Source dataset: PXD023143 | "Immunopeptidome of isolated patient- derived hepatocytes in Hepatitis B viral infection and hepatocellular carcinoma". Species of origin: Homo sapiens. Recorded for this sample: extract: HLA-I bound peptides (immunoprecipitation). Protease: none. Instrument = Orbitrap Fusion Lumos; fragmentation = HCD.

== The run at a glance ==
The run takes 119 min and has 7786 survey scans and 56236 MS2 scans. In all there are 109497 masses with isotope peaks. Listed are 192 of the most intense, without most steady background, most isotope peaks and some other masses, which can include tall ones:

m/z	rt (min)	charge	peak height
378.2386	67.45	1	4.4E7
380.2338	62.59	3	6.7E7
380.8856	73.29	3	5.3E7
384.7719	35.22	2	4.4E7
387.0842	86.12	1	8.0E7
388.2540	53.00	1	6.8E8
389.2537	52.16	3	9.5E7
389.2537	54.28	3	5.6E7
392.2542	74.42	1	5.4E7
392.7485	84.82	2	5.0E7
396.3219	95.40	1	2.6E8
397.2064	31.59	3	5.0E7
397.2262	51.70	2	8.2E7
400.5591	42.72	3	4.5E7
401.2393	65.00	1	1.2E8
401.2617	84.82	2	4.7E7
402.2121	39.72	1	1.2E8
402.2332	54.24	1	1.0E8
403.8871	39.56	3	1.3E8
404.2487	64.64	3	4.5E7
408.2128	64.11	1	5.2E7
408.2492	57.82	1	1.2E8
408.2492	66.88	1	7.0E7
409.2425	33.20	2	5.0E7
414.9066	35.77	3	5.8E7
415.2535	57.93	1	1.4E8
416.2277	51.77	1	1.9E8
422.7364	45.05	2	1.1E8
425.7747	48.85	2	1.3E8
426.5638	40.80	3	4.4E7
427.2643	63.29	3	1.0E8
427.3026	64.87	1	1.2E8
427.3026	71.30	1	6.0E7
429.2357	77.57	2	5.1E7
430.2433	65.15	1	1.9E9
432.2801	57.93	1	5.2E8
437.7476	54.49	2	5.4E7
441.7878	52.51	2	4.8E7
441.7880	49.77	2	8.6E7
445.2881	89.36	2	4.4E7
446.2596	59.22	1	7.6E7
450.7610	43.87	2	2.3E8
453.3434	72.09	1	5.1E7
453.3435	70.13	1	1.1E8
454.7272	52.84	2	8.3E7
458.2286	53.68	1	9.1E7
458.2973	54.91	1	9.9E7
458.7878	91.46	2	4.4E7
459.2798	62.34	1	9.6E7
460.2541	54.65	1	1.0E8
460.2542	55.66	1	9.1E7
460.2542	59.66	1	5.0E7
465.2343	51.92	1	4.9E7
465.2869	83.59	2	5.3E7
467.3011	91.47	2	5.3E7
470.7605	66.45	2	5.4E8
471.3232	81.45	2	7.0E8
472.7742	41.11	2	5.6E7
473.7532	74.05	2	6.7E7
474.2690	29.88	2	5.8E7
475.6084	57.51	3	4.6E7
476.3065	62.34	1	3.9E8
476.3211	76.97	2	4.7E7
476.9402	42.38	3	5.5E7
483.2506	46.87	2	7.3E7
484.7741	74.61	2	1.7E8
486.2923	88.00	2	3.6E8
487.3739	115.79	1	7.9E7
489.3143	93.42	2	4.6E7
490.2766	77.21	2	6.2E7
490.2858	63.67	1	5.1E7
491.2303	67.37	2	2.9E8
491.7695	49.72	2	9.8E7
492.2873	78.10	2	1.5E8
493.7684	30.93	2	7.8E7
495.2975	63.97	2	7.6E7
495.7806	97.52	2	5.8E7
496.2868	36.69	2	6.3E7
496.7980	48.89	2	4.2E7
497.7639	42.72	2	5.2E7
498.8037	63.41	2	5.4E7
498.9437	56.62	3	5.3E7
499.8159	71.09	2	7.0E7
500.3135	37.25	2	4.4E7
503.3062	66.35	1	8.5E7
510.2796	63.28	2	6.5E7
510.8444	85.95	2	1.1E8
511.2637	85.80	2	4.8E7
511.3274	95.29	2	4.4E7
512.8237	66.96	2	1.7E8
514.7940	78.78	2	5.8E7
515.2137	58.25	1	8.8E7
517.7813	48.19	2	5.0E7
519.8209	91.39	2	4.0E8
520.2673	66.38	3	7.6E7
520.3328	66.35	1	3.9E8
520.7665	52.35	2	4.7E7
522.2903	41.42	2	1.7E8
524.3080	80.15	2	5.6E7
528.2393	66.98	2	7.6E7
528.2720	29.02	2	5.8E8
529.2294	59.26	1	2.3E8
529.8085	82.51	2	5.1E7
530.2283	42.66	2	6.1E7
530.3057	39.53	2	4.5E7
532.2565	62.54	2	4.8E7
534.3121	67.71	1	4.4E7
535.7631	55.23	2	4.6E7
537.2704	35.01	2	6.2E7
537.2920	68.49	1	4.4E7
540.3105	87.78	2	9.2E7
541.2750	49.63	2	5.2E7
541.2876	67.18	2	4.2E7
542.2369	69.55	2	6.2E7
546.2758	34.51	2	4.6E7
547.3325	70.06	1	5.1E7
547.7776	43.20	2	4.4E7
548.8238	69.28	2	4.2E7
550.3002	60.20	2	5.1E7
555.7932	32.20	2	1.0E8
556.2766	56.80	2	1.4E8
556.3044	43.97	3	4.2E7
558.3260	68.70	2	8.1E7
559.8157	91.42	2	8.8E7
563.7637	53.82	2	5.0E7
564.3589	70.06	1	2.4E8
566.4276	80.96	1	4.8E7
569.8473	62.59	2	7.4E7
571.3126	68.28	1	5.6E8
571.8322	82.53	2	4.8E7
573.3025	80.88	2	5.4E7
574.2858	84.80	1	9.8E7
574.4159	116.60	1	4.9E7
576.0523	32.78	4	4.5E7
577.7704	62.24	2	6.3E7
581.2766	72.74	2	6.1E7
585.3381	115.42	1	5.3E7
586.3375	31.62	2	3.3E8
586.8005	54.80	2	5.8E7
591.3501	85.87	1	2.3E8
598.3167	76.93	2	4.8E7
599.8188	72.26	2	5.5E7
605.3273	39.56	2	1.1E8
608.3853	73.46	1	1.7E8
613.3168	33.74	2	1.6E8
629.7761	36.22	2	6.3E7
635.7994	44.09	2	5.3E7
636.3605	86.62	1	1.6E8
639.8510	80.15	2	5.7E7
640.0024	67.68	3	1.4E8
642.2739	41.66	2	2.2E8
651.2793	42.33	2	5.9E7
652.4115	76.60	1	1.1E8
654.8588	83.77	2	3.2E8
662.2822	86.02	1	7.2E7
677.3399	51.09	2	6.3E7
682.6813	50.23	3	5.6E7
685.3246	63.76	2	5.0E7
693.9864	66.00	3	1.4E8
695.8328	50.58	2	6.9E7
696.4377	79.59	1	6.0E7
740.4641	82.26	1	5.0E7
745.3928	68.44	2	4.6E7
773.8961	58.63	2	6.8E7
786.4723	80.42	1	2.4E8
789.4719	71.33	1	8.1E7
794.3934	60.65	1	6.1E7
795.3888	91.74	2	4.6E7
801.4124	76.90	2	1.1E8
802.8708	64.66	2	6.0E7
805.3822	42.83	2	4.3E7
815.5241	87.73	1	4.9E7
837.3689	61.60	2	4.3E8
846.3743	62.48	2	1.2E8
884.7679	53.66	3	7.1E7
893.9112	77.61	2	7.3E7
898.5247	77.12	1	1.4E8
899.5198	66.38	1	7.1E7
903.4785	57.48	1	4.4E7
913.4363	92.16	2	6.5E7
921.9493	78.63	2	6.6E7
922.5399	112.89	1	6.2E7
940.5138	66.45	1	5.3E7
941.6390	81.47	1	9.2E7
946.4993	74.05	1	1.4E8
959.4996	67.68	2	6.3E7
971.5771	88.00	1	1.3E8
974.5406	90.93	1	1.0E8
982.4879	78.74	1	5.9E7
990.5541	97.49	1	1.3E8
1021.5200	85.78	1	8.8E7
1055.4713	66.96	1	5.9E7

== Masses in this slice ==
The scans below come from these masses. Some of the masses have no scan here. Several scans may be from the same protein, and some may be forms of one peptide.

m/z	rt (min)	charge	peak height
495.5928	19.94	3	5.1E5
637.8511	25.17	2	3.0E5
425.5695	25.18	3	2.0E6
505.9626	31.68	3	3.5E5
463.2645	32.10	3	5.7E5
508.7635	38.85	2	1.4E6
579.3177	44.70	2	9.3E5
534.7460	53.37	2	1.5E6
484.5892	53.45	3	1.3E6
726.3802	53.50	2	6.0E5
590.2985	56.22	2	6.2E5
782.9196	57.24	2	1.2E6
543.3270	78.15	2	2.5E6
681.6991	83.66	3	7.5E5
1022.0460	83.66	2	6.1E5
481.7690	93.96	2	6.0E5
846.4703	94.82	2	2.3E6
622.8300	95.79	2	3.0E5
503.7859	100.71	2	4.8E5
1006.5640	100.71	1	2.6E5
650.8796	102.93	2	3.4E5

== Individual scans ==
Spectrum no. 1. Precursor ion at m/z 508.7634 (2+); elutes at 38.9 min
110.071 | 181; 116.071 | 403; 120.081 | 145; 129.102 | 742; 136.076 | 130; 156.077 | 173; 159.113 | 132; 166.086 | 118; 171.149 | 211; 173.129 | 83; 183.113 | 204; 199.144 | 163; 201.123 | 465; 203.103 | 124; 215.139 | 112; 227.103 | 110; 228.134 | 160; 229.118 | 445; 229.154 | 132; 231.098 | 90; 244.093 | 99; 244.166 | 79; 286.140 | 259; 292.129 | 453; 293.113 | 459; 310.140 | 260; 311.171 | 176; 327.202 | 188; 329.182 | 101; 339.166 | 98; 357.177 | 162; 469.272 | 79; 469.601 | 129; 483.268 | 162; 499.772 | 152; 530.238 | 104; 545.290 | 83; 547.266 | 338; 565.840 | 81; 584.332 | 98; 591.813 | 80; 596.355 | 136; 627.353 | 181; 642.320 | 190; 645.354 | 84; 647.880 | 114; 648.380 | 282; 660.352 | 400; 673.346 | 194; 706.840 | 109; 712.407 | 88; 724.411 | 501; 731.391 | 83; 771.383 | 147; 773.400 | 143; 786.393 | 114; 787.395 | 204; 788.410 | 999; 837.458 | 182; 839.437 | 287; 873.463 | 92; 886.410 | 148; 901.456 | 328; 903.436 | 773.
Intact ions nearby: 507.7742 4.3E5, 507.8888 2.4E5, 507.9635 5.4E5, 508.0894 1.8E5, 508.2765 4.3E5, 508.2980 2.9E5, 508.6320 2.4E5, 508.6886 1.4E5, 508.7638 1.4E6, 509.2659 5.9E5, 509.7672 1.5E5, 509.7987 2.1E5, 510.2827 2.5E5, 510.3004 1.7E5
Labelled peaks:
788.410  y7
903.436  y8
724.411  y7-64
201.123  a2
229.118  b2
116.071  y1
660.352  y5
547.266  y4
901.456  b8
839.437  y8-64
286.140  b3
837.458  b8-64
483.268  y4-64
357.177  b4
886.410  y8-17
771.383  y7-17
773.400  b7
596.355  y5-64
227.103  y2-17
530.238  y4-17
329.182  a4
244.093  internal-DGA
339.166  b4-18
873.463  a8
731.391  y6
545.290  internal-IRM[Oxidation]Q
ID: LDGAIRM[Oxidation]QP
How sure: very strong, 99%

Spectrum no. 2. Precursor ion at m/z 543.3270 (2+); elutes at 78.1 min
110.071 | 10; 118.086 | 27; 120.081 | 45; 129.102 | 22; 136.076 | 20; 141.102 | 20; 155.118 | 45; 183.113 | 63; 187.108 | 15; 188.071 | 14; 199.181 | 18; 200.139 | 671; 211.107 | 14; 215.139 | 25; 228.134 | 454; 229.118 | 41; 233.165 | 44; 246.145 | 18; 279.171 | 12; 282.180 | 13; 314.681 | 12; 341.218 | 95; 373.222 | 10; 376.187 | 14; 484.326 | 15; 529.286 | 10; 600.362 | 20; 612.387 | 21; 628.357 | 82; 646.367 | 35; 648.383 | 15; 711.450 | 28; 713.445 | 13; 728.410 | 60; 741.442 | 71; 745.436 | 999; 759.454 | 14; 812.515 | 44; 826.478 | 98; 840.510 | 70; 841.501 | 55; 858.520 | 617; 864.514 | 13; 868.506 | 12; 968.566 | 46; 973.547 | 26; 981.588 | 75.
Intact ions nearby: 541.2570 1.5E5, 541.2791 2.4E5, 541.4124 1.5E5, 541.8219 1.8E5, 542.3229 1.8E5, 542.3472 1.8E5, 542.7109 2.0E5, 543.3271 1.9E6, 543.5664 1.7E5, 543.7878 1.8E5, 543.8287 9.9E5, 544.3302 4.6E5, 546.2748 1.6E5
Labelled peaks:
745.436  y6
200.139  a2
858.520  y7
228.134  b2
341.218  b3
628.357  internal-PRFVQ
741.442  b6
840.510  b7
728.410  y6-17
841.501  y7-17
968.566  b8
120.081  imm F
812.515  a7
229.118  y2-17
118.086  y1
246.145  y2
648.383  y5
211.107  b2-17
713.445  a6
373.222  y6^2+
ID: NIIPRFVQV
How sure: very strong, 99%
Likely co-fragmented peptide: LFDVQLRPV/2 at m/z 543.82, with y2 215.139, b3 376.187, y4 484.326, y5 612.387, y6 711.450, y7 826.478, y8 973.547

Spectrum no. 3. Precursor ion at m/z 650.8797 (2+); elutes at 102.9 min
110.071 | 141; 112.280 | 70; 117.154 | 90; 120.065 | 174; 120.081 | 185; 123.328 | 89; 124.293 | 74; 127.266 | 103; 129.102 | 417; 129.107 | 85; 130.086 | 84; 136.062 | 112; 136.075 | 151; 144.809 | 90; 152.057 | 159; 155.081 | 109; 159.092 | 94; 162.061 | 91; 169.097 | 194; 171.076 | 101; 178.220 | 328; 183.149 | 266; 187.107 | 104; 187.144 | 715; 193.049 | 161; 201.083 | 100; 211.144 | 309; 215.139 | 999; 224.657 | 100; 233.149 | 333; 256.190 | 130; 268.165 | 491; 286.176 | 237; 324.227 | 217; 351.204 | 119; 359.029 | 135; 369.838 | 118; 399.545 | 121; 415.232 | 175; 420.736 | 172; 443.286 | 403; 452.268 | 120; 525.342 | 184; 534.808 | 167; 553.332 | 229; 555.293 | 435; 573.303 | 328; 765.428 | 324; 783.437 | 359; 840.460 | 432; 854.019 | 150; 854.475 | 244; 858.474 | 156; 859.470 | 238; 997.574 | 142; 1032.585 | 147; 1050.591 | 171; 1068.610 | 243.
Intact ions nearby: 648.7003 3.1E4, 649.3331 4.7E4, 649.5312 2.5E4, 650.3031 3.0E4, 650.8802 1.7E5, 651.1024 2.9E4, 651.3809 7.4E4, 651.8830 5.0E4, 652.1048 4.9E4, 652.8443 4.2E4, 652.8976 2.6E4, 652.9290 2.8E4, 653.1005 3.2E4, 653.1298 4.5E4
Labelled peaks:
215.139  b2
187.144  a2
268.165  b3-18
840.460  b9-18
443.286  y4
233.149  y2
573.303  internal-PGLFGT
1068.610  b11
286.176  b3
553.332  b6
324.227  internal-PLL
120.081  imm F
525.342  a6
415.232  internal-PGLF
120.065  y1
1050.591  b11-18
858.474  b9
997.574  y10-18
ID: TIAPGLFGTPLLT
How sure: very strong, 99%

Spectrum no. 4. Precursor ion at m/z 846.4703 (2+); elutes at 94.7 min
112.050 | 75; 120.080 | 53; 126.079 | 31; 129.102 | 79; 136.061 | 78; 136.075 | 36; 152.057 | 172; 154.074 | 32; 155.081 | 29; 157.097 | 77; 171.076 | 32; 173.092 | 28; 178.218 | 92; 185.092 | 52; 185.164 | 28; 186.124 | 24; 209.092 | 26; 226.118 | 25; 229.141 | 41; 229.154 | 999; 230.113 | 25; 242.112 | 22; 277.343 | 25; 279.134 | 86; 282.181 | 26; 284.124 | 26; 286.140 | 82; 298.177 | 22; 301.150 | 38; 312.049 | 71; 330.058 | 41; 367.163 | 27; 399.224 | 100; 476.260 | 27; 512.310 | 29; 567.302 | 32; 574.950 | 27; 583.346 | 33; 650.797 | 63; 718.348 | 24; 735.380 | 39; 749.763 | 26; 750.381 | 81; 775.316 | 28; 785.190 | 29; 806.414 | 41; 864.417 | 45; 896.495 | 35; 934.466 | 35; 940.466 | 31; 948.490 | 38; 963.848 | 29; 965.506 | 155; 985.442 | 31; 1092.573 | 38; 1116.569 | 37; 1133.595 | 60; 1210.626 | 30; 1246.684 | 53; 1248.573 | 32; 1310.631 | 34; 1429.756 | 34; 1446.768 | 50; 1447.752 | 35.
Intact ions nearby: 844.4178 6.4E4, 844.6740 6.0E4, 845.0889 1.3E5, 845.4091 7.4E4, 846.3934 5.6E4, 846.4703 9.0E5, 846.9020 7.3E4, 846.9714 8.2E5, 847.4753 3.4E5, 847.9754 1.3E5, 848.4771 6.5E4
Labelled peaks: no assignments
ID: no peptide assigned

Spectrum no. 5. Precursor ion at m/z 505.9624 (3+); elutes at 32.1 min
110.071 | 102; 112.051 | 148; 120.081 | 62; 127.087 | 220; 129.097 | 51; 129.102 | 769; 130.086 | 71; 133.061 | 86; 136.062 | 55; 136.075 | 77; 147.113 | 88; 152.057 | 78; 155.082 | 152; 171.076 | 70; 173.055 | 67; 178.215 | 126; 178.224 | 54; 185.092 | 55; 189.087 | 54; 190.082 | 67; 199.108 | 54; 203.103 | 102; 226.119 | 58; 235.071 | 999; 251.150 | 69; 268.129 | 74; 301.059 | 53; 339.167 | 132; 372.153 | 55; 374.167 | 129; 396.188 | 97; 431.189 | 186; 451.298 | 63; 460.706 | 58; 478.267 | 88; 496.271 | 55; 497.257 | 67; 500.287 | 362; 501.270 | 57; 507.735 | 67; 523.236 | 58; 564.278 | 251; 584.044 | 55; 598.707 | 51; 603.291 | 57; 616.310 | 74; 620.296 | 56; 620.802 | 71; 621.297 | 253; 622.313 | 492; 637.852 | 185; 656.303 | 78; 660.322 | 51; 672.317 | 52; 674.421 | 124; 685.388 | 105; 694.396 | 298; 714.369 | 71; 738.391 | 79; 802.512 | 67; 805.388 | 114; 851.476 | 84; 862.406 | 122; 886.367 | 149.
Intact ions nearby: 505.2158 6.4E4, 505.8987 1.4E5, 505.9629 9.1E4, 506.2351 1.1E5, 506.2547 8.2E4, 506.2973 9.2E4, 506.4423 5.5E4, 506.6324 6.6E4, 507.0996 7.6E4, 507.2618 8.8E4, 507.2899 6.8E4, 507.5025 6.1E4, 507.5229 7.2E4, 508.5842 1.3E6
Labelled peaks:
129.102  y1-18
500.287  precursor-17^3+
694.396  y12^2+
637.852  y11^2+
674.421  y6
685.388  b12^2+
147.113  y1
714.369  b6
130.086  y1-17
802.512  y7
451.298  y8^2+
ID: KLDEEVKAKQSLK
How sure: very strong, 99%

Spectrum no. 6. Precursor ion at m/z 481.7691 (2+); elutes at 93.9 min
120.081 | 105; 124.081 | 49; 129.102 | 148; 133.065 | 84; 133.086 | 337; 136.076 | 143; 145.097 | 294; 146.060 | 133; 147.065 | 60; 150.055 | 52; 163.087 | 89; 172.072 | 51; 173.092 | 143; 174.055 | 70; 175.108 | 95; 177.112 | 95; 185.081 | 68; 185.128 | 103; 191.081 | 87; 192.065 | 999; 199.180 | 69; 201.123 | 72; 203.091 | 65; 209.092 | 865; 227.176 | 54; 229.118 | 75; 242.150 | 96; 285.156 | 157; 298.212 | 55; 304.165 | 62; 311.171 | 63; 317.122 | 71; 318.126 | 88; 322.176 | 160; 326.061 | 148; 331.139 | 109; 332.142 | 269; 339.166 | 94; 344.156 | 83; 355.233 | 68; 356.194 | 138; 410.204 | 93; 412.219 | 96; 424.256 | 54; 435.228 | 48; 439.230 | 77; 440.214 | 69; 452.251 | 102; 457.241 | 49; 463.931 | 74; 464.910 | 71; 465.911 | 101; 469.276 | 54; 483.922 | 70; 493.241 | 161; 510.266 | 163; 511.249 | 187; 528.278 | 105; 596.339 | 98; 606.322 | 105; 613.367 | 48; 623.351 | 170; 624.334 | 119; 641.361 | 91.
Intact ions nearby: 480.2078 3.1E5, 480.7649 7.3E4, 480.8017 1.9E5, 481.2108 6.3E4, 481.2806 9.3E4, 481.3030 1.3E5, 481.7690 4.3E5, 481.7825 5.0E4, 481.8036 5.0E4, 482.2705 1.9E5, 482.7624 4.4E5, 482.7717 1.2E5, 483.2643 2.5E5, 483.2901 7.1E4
Labelled peaks: no assignments
ID: no reliable match

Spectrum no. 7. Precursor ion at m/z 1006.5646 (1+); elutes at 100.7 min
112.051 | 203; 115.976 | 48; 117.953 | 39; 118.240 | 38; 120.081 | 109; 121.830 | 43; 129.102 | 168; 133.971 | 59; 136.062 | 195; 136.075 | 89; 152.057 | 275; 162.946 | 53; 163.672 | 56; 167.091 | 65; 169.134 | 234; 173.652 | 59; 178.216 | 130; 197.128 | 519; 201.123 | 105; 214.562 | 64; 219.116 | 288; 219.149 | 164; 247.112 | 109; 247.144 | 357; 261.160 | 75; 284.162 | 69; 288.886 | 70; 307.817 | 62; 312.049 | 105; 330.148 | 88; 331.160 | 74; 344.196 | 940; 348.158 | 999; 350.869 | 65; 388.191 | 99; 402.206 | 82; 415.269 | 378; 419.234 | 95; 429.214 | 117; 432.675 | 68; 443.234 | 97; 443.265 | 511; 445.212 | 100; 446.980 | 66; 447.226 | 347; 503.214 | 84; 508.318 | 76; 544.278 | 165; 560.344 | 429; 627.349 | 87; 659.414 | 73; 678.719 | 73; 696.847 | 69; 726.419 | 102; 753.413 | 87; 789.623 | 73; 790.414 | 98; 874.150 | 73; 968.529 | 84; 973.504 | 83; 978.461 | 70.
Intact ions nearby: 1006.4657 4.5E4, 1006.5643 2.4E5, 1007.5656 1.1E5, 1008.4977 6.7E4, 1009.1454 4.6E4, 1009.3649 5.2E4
Labelled peaks:
348.158  b3
344.196  internal-PVF
443.265  internal-VPVF
560.344  y5
447.226  b4
544.278  b5
429.214  b4-18
120.081  imm F
201.123  b2
726.419  b7-64
790.414  b7
443.234  internal-M[Oxidation]VPV
419.234  a4
659.414  y6
284.162  b3-64
ID: SLM[Oxidation]VPVFVV
How sure: very strong, 99%

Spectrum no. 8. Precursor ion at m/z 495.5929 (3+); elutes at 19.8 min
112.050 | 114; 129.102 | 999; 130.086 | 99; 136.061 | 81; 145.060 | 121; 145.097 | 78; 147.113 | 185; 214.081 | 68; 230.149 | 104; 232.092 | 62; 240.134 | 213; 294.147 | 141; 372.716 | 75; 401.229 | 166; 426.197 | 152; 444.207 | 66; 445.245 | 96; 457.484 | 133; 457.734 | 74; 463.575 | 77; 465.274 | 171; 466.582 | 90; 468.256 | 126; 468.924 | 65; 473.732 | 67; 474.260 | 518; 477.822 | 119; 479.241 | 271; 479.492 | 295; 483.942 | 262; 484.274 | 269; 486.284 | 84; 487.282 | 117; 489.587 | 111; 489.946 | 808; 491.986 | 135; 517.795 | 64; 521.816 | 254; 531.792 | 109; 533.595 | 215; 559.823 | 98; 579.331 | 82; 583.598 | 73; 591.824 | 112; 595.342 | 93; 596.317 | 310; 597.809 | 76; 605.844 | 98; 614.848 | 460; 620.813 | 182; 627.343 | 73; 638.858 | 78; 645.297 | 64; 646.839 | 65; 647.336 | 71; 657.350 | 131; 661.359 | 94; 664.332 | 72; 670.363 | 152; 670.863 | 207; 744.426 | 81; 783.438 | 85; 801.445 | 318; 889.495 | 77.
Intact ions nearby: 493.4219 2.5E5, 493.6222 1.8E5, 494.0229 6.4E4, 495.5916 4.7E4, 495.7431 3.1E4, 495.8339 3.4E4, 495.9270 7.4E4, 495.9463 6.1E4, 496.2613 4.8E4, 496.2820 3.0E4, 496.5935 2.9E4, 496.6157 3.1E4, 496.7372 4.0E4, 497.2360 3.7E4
Labelled peaks:
129.102  y1-18
474.260  precursor-64^3+
596.317  b12^2+
670.863  y12^2+
147.113  y1
294.147  y2
145.060  b2
591.824  y10^2+
489.587  precursor-18^3+
531.792  b11^2+
230.149  y2-64
130.086  y1-17
559.823  y10-64^2+
445.245  y8^2+
595.342  y11-64^2+
466.582  y13^3+
638.858  y12-64^2+
627.343  y11^2+
664.332  y6
214.081  b3-18
232.092  b3
ID: SGSAHRPKAAVEM[Oxidation]K
How sure: very strong, 99%

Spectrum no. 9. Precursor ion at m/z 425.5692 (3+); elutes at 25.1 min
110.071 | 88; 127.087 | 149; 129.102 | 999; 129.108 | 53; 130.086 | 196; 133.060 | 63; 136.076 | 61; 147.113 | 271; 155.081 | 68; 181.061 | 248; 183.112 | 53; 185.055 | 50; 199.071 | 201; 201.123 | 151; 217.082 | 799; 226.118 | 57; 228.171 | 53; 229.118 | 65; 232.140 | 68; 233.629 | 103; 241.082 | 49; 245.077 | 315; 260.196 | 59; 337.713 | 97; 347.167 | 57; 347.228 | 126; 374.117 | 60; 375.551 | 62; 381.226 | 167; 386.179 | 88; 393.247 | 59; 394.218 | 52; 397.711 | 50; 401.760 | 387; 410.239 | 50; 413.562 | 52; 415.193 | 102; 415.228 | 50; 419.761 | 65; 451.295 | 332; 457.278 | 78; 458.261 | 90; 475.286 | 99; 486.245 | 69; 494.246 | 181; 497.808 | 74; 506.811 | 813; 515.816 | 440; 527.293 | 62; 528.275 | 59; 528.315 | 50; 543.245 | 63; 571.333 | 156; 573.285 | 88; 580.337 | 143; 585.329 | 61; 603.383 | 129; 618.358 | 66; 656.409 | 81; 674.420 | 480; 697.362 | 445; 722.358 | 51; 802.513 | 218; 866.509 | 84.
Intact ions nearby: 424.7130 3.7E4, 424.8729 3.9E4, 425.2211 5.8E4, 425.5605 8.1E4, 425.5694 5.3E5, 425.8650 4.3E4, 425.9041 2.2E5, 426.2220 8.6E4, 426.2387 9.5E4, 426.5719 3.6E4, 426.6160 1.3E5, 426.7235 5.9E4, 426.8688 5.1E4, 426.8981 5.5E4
Compared with scan 5, this peptide measures about 241.18 Da lighter. Shared peaks include scan 5's y1, y6, y7 and y8^2+.
Labelled peaks:
129.102  y1-18
506.811  y9-18^2+
217.082  a2
674.420  y6
515.816  y9^2+
401.760  y7^2+
451.295  y8^2+
245.077  b2
147.113  y1
802.513  y7
130.086  y1-17
571.333  y10-18^2+
201.123  internal-SL
580.337  y10^2+
603.383  y5
347.228  y3
475.286  y4
337.713  y6^2+
458.261  y4-17
656.409  y6-18
457.278  y4-18
229.118  internal-EV
374.117  b3
393.247  y7-17^2+
260.196  y2
183.112  internal-SL-18
228.171  internal-VK
415.228  internal-AKQS
ID: DEEVKAKQSLK
How sure: very strong, 99%

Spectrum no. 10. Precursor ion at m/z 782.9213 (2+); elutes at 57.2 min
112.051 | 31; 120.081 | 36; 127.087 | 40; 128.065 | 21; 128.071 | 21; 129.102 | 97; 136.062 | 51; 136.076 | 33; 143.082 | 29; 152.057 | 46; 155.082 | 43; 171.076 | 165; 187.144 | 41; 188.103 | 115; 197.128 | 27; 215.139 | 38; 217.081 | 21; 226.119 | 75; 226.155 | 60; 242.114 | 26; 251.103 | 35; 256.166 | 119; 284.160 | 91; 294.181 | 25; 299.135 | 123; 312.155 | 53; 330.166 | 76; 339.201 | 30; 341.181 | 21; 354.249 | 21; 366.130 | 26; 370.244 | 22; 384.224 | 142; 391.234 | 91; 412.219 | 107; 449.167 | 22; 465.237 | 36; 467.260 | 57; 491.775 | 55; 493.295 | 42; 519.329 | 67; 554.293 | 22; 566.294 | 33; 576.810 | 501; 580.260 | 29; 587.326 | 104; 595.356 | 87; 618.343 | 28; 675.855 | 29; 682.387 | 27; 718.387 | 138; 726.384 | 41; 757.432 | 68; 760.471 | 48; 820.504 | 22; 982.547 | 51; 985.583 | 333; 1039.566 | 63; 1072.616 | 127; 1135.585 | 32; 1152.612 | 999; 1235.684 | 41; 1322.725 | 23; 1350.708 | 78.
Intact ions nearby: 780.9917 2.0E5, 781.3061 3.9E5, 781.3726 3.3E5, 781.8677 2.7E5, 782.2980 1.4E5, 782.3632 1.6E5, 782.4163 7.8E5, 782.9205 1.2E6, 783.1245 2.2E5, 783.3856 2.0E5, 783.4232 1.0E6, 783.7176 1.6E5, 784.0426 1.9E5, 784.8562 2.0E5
Labelled peaks:
985.583  y8
1072.616  y9
391.234  y3
595.356  internal-PQLQK
1350.708  y11
330.166  b3
519.329  y4
467.260  internal-PQLQ
312.155  b3-18
760.471  y6
493.295  y8^2+
726.384  y12^2+
1235.684  y10
187.144  a2
215.139  b2
120.081  imm F
136.076  imm Y
339.201  internal-PQL
580.260  b5
675.855  y11^2+
618.343  y10^2+
197.128  b2-18
366.130  internal-DYS
294.181  y2
370.244  internal-LQK
354.249  internal-KPK
ID: LTDYSPQLQKPKF
How sure: very strong, 99%

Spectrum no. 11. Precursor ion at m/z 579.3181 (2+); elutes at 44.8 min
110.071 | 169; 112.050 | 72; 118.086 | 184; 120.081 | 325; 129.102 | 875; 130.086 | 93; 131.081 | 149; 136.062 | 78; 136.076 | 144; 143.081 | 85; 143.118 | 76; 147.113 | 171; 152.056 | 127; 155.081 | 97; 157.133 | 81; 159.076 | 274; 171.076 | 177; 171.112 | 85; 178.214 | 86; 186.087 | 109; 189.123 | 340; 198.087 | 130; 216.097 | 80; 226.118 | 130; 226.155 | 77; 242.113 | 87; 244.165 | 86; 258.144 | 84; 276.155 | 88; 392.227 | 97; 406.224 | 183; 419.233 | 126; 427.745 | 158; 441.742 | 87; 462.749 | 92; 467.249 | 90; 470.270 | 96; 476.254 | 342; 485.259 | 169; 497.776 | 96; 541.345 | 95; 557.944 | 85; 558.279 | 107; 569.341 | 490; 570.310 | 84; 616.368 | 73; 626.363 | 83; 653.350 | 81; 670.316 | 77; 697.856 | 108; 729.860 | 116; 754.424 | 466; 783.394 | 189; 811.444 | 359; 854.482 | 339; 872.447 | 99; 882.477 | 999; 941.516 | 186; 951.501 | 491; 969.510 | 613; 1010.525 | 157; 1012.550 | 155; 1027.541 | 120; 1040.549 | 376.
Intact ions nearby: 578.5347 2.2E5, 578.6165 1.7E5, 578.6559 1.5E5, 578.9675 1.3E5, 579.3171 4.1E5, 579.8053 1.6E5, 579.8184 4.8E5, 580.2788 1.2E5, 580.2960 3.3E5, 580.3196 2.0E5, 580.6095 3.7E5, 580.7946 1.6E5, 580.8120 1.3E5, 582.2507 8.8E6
Labelled peaks:
882.477  b9
969.510  b10
951.501  b10-18
569.341  b5
754.424  b7
1040.549  b11
811.444  b8
476.254  b10-18^2+
189.123  y2
854.482  a9
159.076  internal-AS
941.516  a10
118.086  y1
406.224  b8^2+
485.259  b10^2+
1012.550  a11
131.081  internal-AS-28
198.087  internal-GAS-18
186.087  internal-GQ
470.270  b4
541.345  a5
276.155  y3
441.742  b9^2+
171.112  y2-18
570.310  precursor-18^2+
258.144  y3-18
626.363  b6
216.097  internal-GAS
ID: AERLVGQGASAV
How sure: very strong, 99%

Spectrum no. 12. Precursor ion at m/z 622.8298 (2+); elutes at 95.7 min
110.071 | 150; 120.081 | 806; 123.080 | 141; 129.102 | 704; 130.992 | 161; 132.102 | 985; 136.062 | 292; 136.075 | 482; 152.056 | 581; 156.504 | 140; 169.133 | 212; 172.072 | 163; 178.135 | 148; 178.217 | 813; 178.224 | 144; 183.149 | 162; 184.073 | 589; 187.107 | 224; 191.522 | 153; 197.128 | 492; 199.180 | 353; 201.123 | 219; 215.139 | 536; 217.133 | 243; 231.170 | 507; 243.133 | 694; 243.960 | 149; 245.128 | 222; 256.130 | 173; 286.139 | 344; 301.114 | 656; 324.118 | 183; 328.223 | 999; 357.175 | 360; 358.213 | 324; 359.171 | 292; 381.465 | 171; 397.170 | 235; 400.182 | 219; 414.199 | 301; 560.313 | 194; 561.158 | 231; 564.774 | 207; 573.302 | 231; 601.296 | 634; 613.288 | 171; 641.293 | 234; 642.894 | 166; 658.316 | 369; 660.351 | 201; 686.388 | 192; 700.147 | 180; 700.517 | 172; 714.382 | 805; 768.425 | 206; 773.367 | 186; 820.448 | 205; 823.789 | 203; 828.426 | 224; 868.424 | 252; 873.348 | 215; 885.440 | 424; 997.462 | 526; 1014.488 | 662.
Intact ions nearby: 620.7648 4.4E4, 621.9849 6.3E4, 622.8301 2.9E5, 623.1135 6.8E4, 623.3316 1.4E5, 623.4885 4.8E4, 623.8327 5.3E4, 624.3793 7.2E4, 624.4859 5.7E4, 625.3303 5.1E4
Labelled peaks:
132.102  y1
120.081  imm F
714.382  b6
243.133  b2
1014.488  b9
301.114  internal-NGE
601.296  b5
215.139  a2
997.462  b9-17
231.170  y2
885.440  b8
658.316  internal-PFLNGE
357.175  b3
286.139  internal-GEV
358.213  internal-PFL
414.199  internal-LNGE
359.171  internal-NPF
868.424  b8-17
573.302  a5
828.426  b7
400.182  internal-NGEV
686.388  a6
ID: IENPFLNGEVI
How sure: very strong, 99%

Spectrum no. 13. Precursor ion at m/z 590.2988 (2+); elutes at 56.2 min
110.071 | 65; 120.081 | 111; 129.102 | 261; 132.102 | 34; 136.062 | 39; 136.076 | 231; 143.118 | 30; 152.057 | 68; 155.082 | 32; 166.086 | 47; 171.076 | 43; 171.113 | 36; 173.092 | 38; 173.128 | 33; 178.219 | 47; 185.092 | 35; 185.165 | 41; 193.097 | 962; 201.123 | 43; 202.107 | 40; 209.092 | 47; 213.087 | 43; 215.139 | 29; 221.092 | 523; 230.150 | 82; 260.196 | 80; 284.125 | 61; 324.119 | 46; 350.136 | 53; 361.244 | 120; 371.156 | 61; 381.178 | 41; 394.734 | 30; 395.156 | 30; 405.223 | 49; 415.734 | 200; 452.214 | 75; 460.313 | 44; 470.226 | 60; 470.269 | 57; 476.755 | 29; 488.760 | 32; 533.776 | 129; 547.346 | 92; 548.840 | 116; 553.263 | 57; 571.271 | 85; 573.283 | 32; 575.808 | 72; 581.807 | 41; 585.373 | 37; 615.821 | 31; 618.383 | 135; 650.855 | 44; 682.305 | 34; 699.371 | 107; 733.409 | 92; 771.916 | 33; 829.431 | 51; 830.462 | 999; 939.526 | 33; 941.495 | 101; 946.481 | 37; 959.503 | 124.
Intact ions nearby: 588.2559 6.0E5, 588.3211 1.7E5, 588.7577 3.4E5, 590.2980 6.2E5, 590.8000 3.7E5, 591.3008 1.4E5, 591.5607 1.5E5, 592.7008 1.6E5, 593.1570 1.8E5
Labelled peaks:
830.462  y8
193.097  a2
221.092  b2
136.076  imm Y
415.734  y8^2+
618.383  y6
959.503  y9
361.244  y3
941.495  y9-18
547.346  y5
733.409  y7
571.271  internal-PDASVT
230.150  internal-TK
260.196  y2
371.156  internal-PDAS
284.125  internal-PDA
470.226  internal-PDASV
350.136  b3
460.313  y4
213.087  internal-PD
201.123  internal-VT
185.092  internal-PD-28
132.102  y1
173.128  internal-VT-28
ID: GYEPDASVTKL
How sure: very strong, 99%

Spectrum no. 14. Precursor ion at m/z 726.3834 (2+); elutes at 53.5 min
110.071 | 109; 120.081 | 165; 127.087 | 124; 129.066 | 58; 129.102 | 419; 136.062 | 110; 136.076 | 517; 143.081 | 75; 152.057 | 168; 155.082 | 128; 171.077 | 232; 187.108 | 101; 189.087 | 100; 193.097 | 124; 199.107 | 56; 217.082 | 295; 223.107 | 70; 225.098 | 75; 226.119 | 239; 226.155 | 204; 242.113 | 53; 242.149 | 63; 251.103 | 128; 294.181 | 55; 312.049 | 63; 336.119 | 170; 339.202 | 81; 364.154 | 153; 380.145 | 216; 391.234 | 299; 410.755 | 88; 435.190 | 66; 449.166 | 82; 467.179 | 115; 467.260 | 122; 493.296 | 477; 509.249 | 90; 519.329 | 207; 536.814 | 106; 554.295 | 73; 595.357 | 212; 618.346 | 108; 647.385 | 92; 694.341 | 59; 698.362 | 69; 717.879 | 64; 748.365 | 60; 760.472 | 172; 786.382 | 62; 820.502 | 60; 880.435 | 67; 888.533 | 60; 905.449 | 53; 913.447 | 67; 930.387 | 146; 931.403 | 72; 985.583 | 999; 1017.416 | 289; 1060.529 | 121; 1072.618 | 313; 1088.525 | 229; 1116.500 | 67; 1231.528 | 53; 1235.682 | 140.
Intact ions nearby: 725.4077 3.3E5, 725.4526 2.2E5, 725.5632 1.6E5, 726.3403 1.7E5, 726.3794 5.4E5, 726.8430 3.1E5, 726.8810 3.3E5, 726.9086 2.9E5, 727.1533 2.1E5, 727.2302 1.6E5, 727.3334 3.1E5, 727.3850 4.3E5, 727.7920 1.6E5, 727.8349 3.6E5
Compared with scan 10, the neutral mass is about 113.08 Da lighter. Shared peaks include that scan's y3, y4, y6, y8, y8^2+, y9, y10 and y10^2+. Shifted by that mass: that scan's b5 to 467.179 (b4 here).
Labelled peaks:
985.583  y8
136.076  imm Y
493.296  y8^2+
1072.618  y9
391.234  y3
217.082  b2
226.119  internal-PQ
380.145  b3
595.357  internal-PQLQK
519.329  y4
226.155  internal-KP
760.472  y6
120.081  imm F
1235.682  y10
251.103  internal-YS
467.260  internal-PQLQ
467.179  b4
618.346  y10^2+
536.814  y9^2+
189.087  a2
647.385  y5
449.166  b4-18
339.202  internal-PQL
223.107  internal-YS-28
717.879  precursor-17^2+
242.149  internal-QL
888.533  y7
294.181  y2
ID: TDYSPQLQKPKF
How sure: very strong, 99%

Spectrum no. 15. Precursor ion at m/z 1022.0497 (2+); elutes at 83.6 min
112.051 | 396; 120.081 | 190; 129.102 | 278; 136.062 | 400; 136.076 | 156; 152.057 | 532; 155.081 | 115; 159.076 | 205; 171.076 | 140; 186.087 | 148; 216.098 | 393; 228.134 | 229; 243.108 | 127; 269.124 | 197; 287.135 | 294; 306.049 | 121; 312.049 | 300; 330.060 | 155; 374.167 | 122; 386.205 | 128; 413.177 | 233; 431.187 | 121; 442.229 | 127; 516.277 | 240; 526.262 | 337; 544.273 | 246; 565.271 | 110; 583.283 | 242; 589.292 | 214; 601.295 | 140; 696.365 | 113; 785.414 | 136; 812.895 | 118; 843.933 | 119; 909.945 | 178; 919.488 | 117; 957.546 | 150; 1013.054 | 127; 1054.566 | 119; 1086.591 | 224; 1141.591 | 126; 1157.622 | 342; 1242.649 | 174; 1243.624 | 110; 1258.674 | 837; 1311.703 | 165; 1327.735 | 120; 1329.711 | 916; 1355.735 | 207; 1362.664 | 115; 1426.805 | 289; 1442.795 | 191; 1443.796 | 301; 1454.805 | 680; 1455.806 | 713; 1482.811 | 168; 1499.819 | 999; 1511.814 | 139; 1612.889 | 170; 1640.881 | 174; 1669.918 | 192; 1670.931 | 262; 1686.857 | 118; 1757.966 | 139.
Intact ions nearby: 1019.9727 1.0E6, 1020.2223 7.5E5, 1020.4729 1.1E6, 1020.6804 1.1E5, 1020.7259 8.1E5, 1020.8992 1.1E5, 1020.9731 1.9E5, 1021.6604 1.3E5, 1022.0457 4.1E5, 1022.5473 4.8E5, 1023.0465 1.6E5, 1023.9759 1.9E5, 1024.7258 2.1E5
Relative to scan 11, this peptide measures about 885.46 Da heavier. Moved by the same mass: that scan's b4 to 1355.735 (b15 here), b5 to 1454.805 (b16 here), b6 to 1511.814 (b17 here).
Labelled peaks:
1499.819  y16
1329.711  y14
1258.674  y13
1455.806  b16 13C
1454.805  b16
216.098  b3
1157.622  y12
526.262  b7-18
1443.796  y15 13C
287.135  b4
1426.805  a16
1670.931  y18 13C
544.273  b7
583.283  b8-18
516.277  a7
413.177  b6-18
228.134  internal-GLG
1086.591  y11
589.292  y7
1355.735  b15
159.076  b2
269.124  b4-18
1669.918  y18
1442.795  y15
1242.649  b14
1612.889  y17
1311.703  y14-18
957.546  y10
186.087  internal-GQ
601.295  b8
1511.814  b17
785.414  b10
386.205  y5-18
243.108  internal-GQG
374.167  b5
431.187  b6
1327.735  a15
696.365  b9-18
ID: TGGASGLGLATAERLVGQGASAV
How sure: very strong, 99%

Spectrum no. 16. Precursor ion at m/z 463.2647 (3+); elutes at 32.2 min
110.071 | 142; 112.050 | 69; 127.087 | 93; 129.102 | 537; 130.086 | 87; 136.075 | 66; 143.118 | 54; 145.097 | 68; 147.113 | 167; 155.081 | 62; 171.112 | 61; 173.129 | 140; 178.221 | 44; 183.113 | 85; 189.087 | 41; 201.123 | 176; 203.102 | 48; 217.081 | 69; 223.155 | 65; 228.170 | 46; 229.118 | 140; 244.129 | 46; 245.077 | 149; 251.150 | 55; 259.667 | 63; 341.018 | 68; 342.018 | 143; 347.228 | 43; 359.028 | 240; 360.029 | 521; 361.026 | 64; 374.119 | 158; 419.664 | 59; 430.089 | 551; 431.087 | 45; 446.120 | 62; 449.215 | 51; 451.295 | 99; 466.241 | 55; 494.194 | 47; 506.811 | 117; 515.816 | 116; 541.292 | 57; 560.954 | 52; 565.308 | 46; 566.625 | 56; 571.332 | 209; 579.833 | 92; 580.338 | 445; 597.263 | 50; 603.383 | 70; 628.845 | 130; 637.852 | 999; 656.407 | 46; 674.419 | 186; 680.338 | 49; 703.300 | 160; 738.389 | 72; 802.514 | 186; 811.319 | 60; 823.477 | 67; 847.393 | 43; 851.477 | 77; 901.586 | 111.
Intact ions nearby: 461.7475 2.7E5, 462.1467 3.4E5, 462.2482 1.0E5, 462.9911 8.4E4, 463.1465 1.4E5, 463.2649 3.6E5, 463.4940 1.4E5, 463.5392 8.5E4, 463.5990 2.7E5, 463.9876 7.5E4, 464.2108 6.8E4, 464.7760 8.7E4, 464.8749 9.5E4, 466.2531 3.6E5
Compared with scan 9, this peptide measures about 113.09 Da heavier. The peaks in common include that scan's y1, y3, y5, y6, y7, y8^2+, y9^2+ and y10^2+.
Labelled peaks:
637.852  y11^2+
129.102  y1-18
580.338  y10^2+
571.332  y10-18^2+
802.514  y7
674.419  y6
201.123  a2
147.113  y1
374.119  internal-DEE
245.077  internal-DE
229.118  b2
628.845  y11-18^2+
506.811  y9-18^2+
515.816  y9^2+
901.586  y8
451.295  y8^2+
130.086  y1-17
603.383  y5
217.081  internal-DE-28
228.170  internal-VK
656.407  y6-18
347.228  y3
ID: LDEEVKAKQSLK
How sure: very strong, 99%

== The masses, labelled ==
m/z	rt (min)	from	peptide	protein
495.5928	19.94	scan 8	SGSAHRPKAAVEM[Oxidation]K	SLC2A2
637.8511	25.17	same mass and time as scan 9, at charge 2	DEEVKAKQSLK	SLC2A2
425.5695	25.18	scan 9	DEEVKAKQSLK	SLC2A2
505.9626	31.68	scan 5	KLDEEVKAKQSLK	SLC2A2
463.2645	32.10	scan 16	LDEEVKAKQSLK	SLC2A2
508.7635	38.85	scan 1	LDGAIRM[Oxidation]QP	HSD17B10
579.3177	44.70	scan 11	AERLVGQGASAV	HSD17B10
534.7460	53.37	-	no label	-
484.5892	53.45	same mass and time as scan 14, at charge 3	TDYSPQLQKPKF	OTC
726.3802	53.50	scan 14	TDYSPQLQKPKF	OTC
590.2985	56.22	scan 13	GYEPDASVTKL	OTC
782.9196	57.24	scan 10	LTDYSPQLQKPKF	OTC
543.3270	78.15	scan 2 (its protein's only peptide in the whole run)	NIIPRFVQV	SRGAP2 (or a close relative) (rests on one peptide)
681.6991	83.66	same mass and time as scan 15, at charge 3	TGGASGLGLATAERLVGQGASAV	HSD17B10
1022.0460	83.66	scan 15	TGGASGLGLATAERLVGQGASAV	HSD17B10
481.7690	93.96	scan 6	no label	-
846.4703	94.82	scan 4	no label	-
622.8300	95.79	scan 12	IENPFLNGEVI	HSD17B10
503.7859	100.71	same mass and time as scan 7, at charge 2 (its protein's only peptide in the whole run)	SLM[Oxidation]VPVFVV	TMUB2 (rests on one peptide)
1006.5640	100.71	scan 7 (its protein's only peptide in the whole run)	SLM[Oxidation]VPVFVV	TMUB2 (rests on one peptide)
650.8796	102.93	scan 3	TIAPGLFGTPLLT	HSD17B10

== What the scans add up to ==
- Scans 1, 3, 11, 12 and 15: 5 peptides of 3-hydroxyacyl-CoA dehydrogenase type-2 (HSD17B10, Q99714). These scans cover residues 16-38, 195-207, 241-251 and 253-261 of its 261 residues.
- Scans 5, 8, 9 and 16: 4 peptides of Solute carrier family 2, facilitated glucose transporter member 2 (SLC2A2, P11168). These scans cover residues 249-261 and 503-516 of its 524 residues.
- Scans 10, 13 and 14: 3 peptides of Ornithine transcarbamylase, mitochondrial (OTC, P00480). These scans cover residues 222-232 and 342-354 of its 354 residues.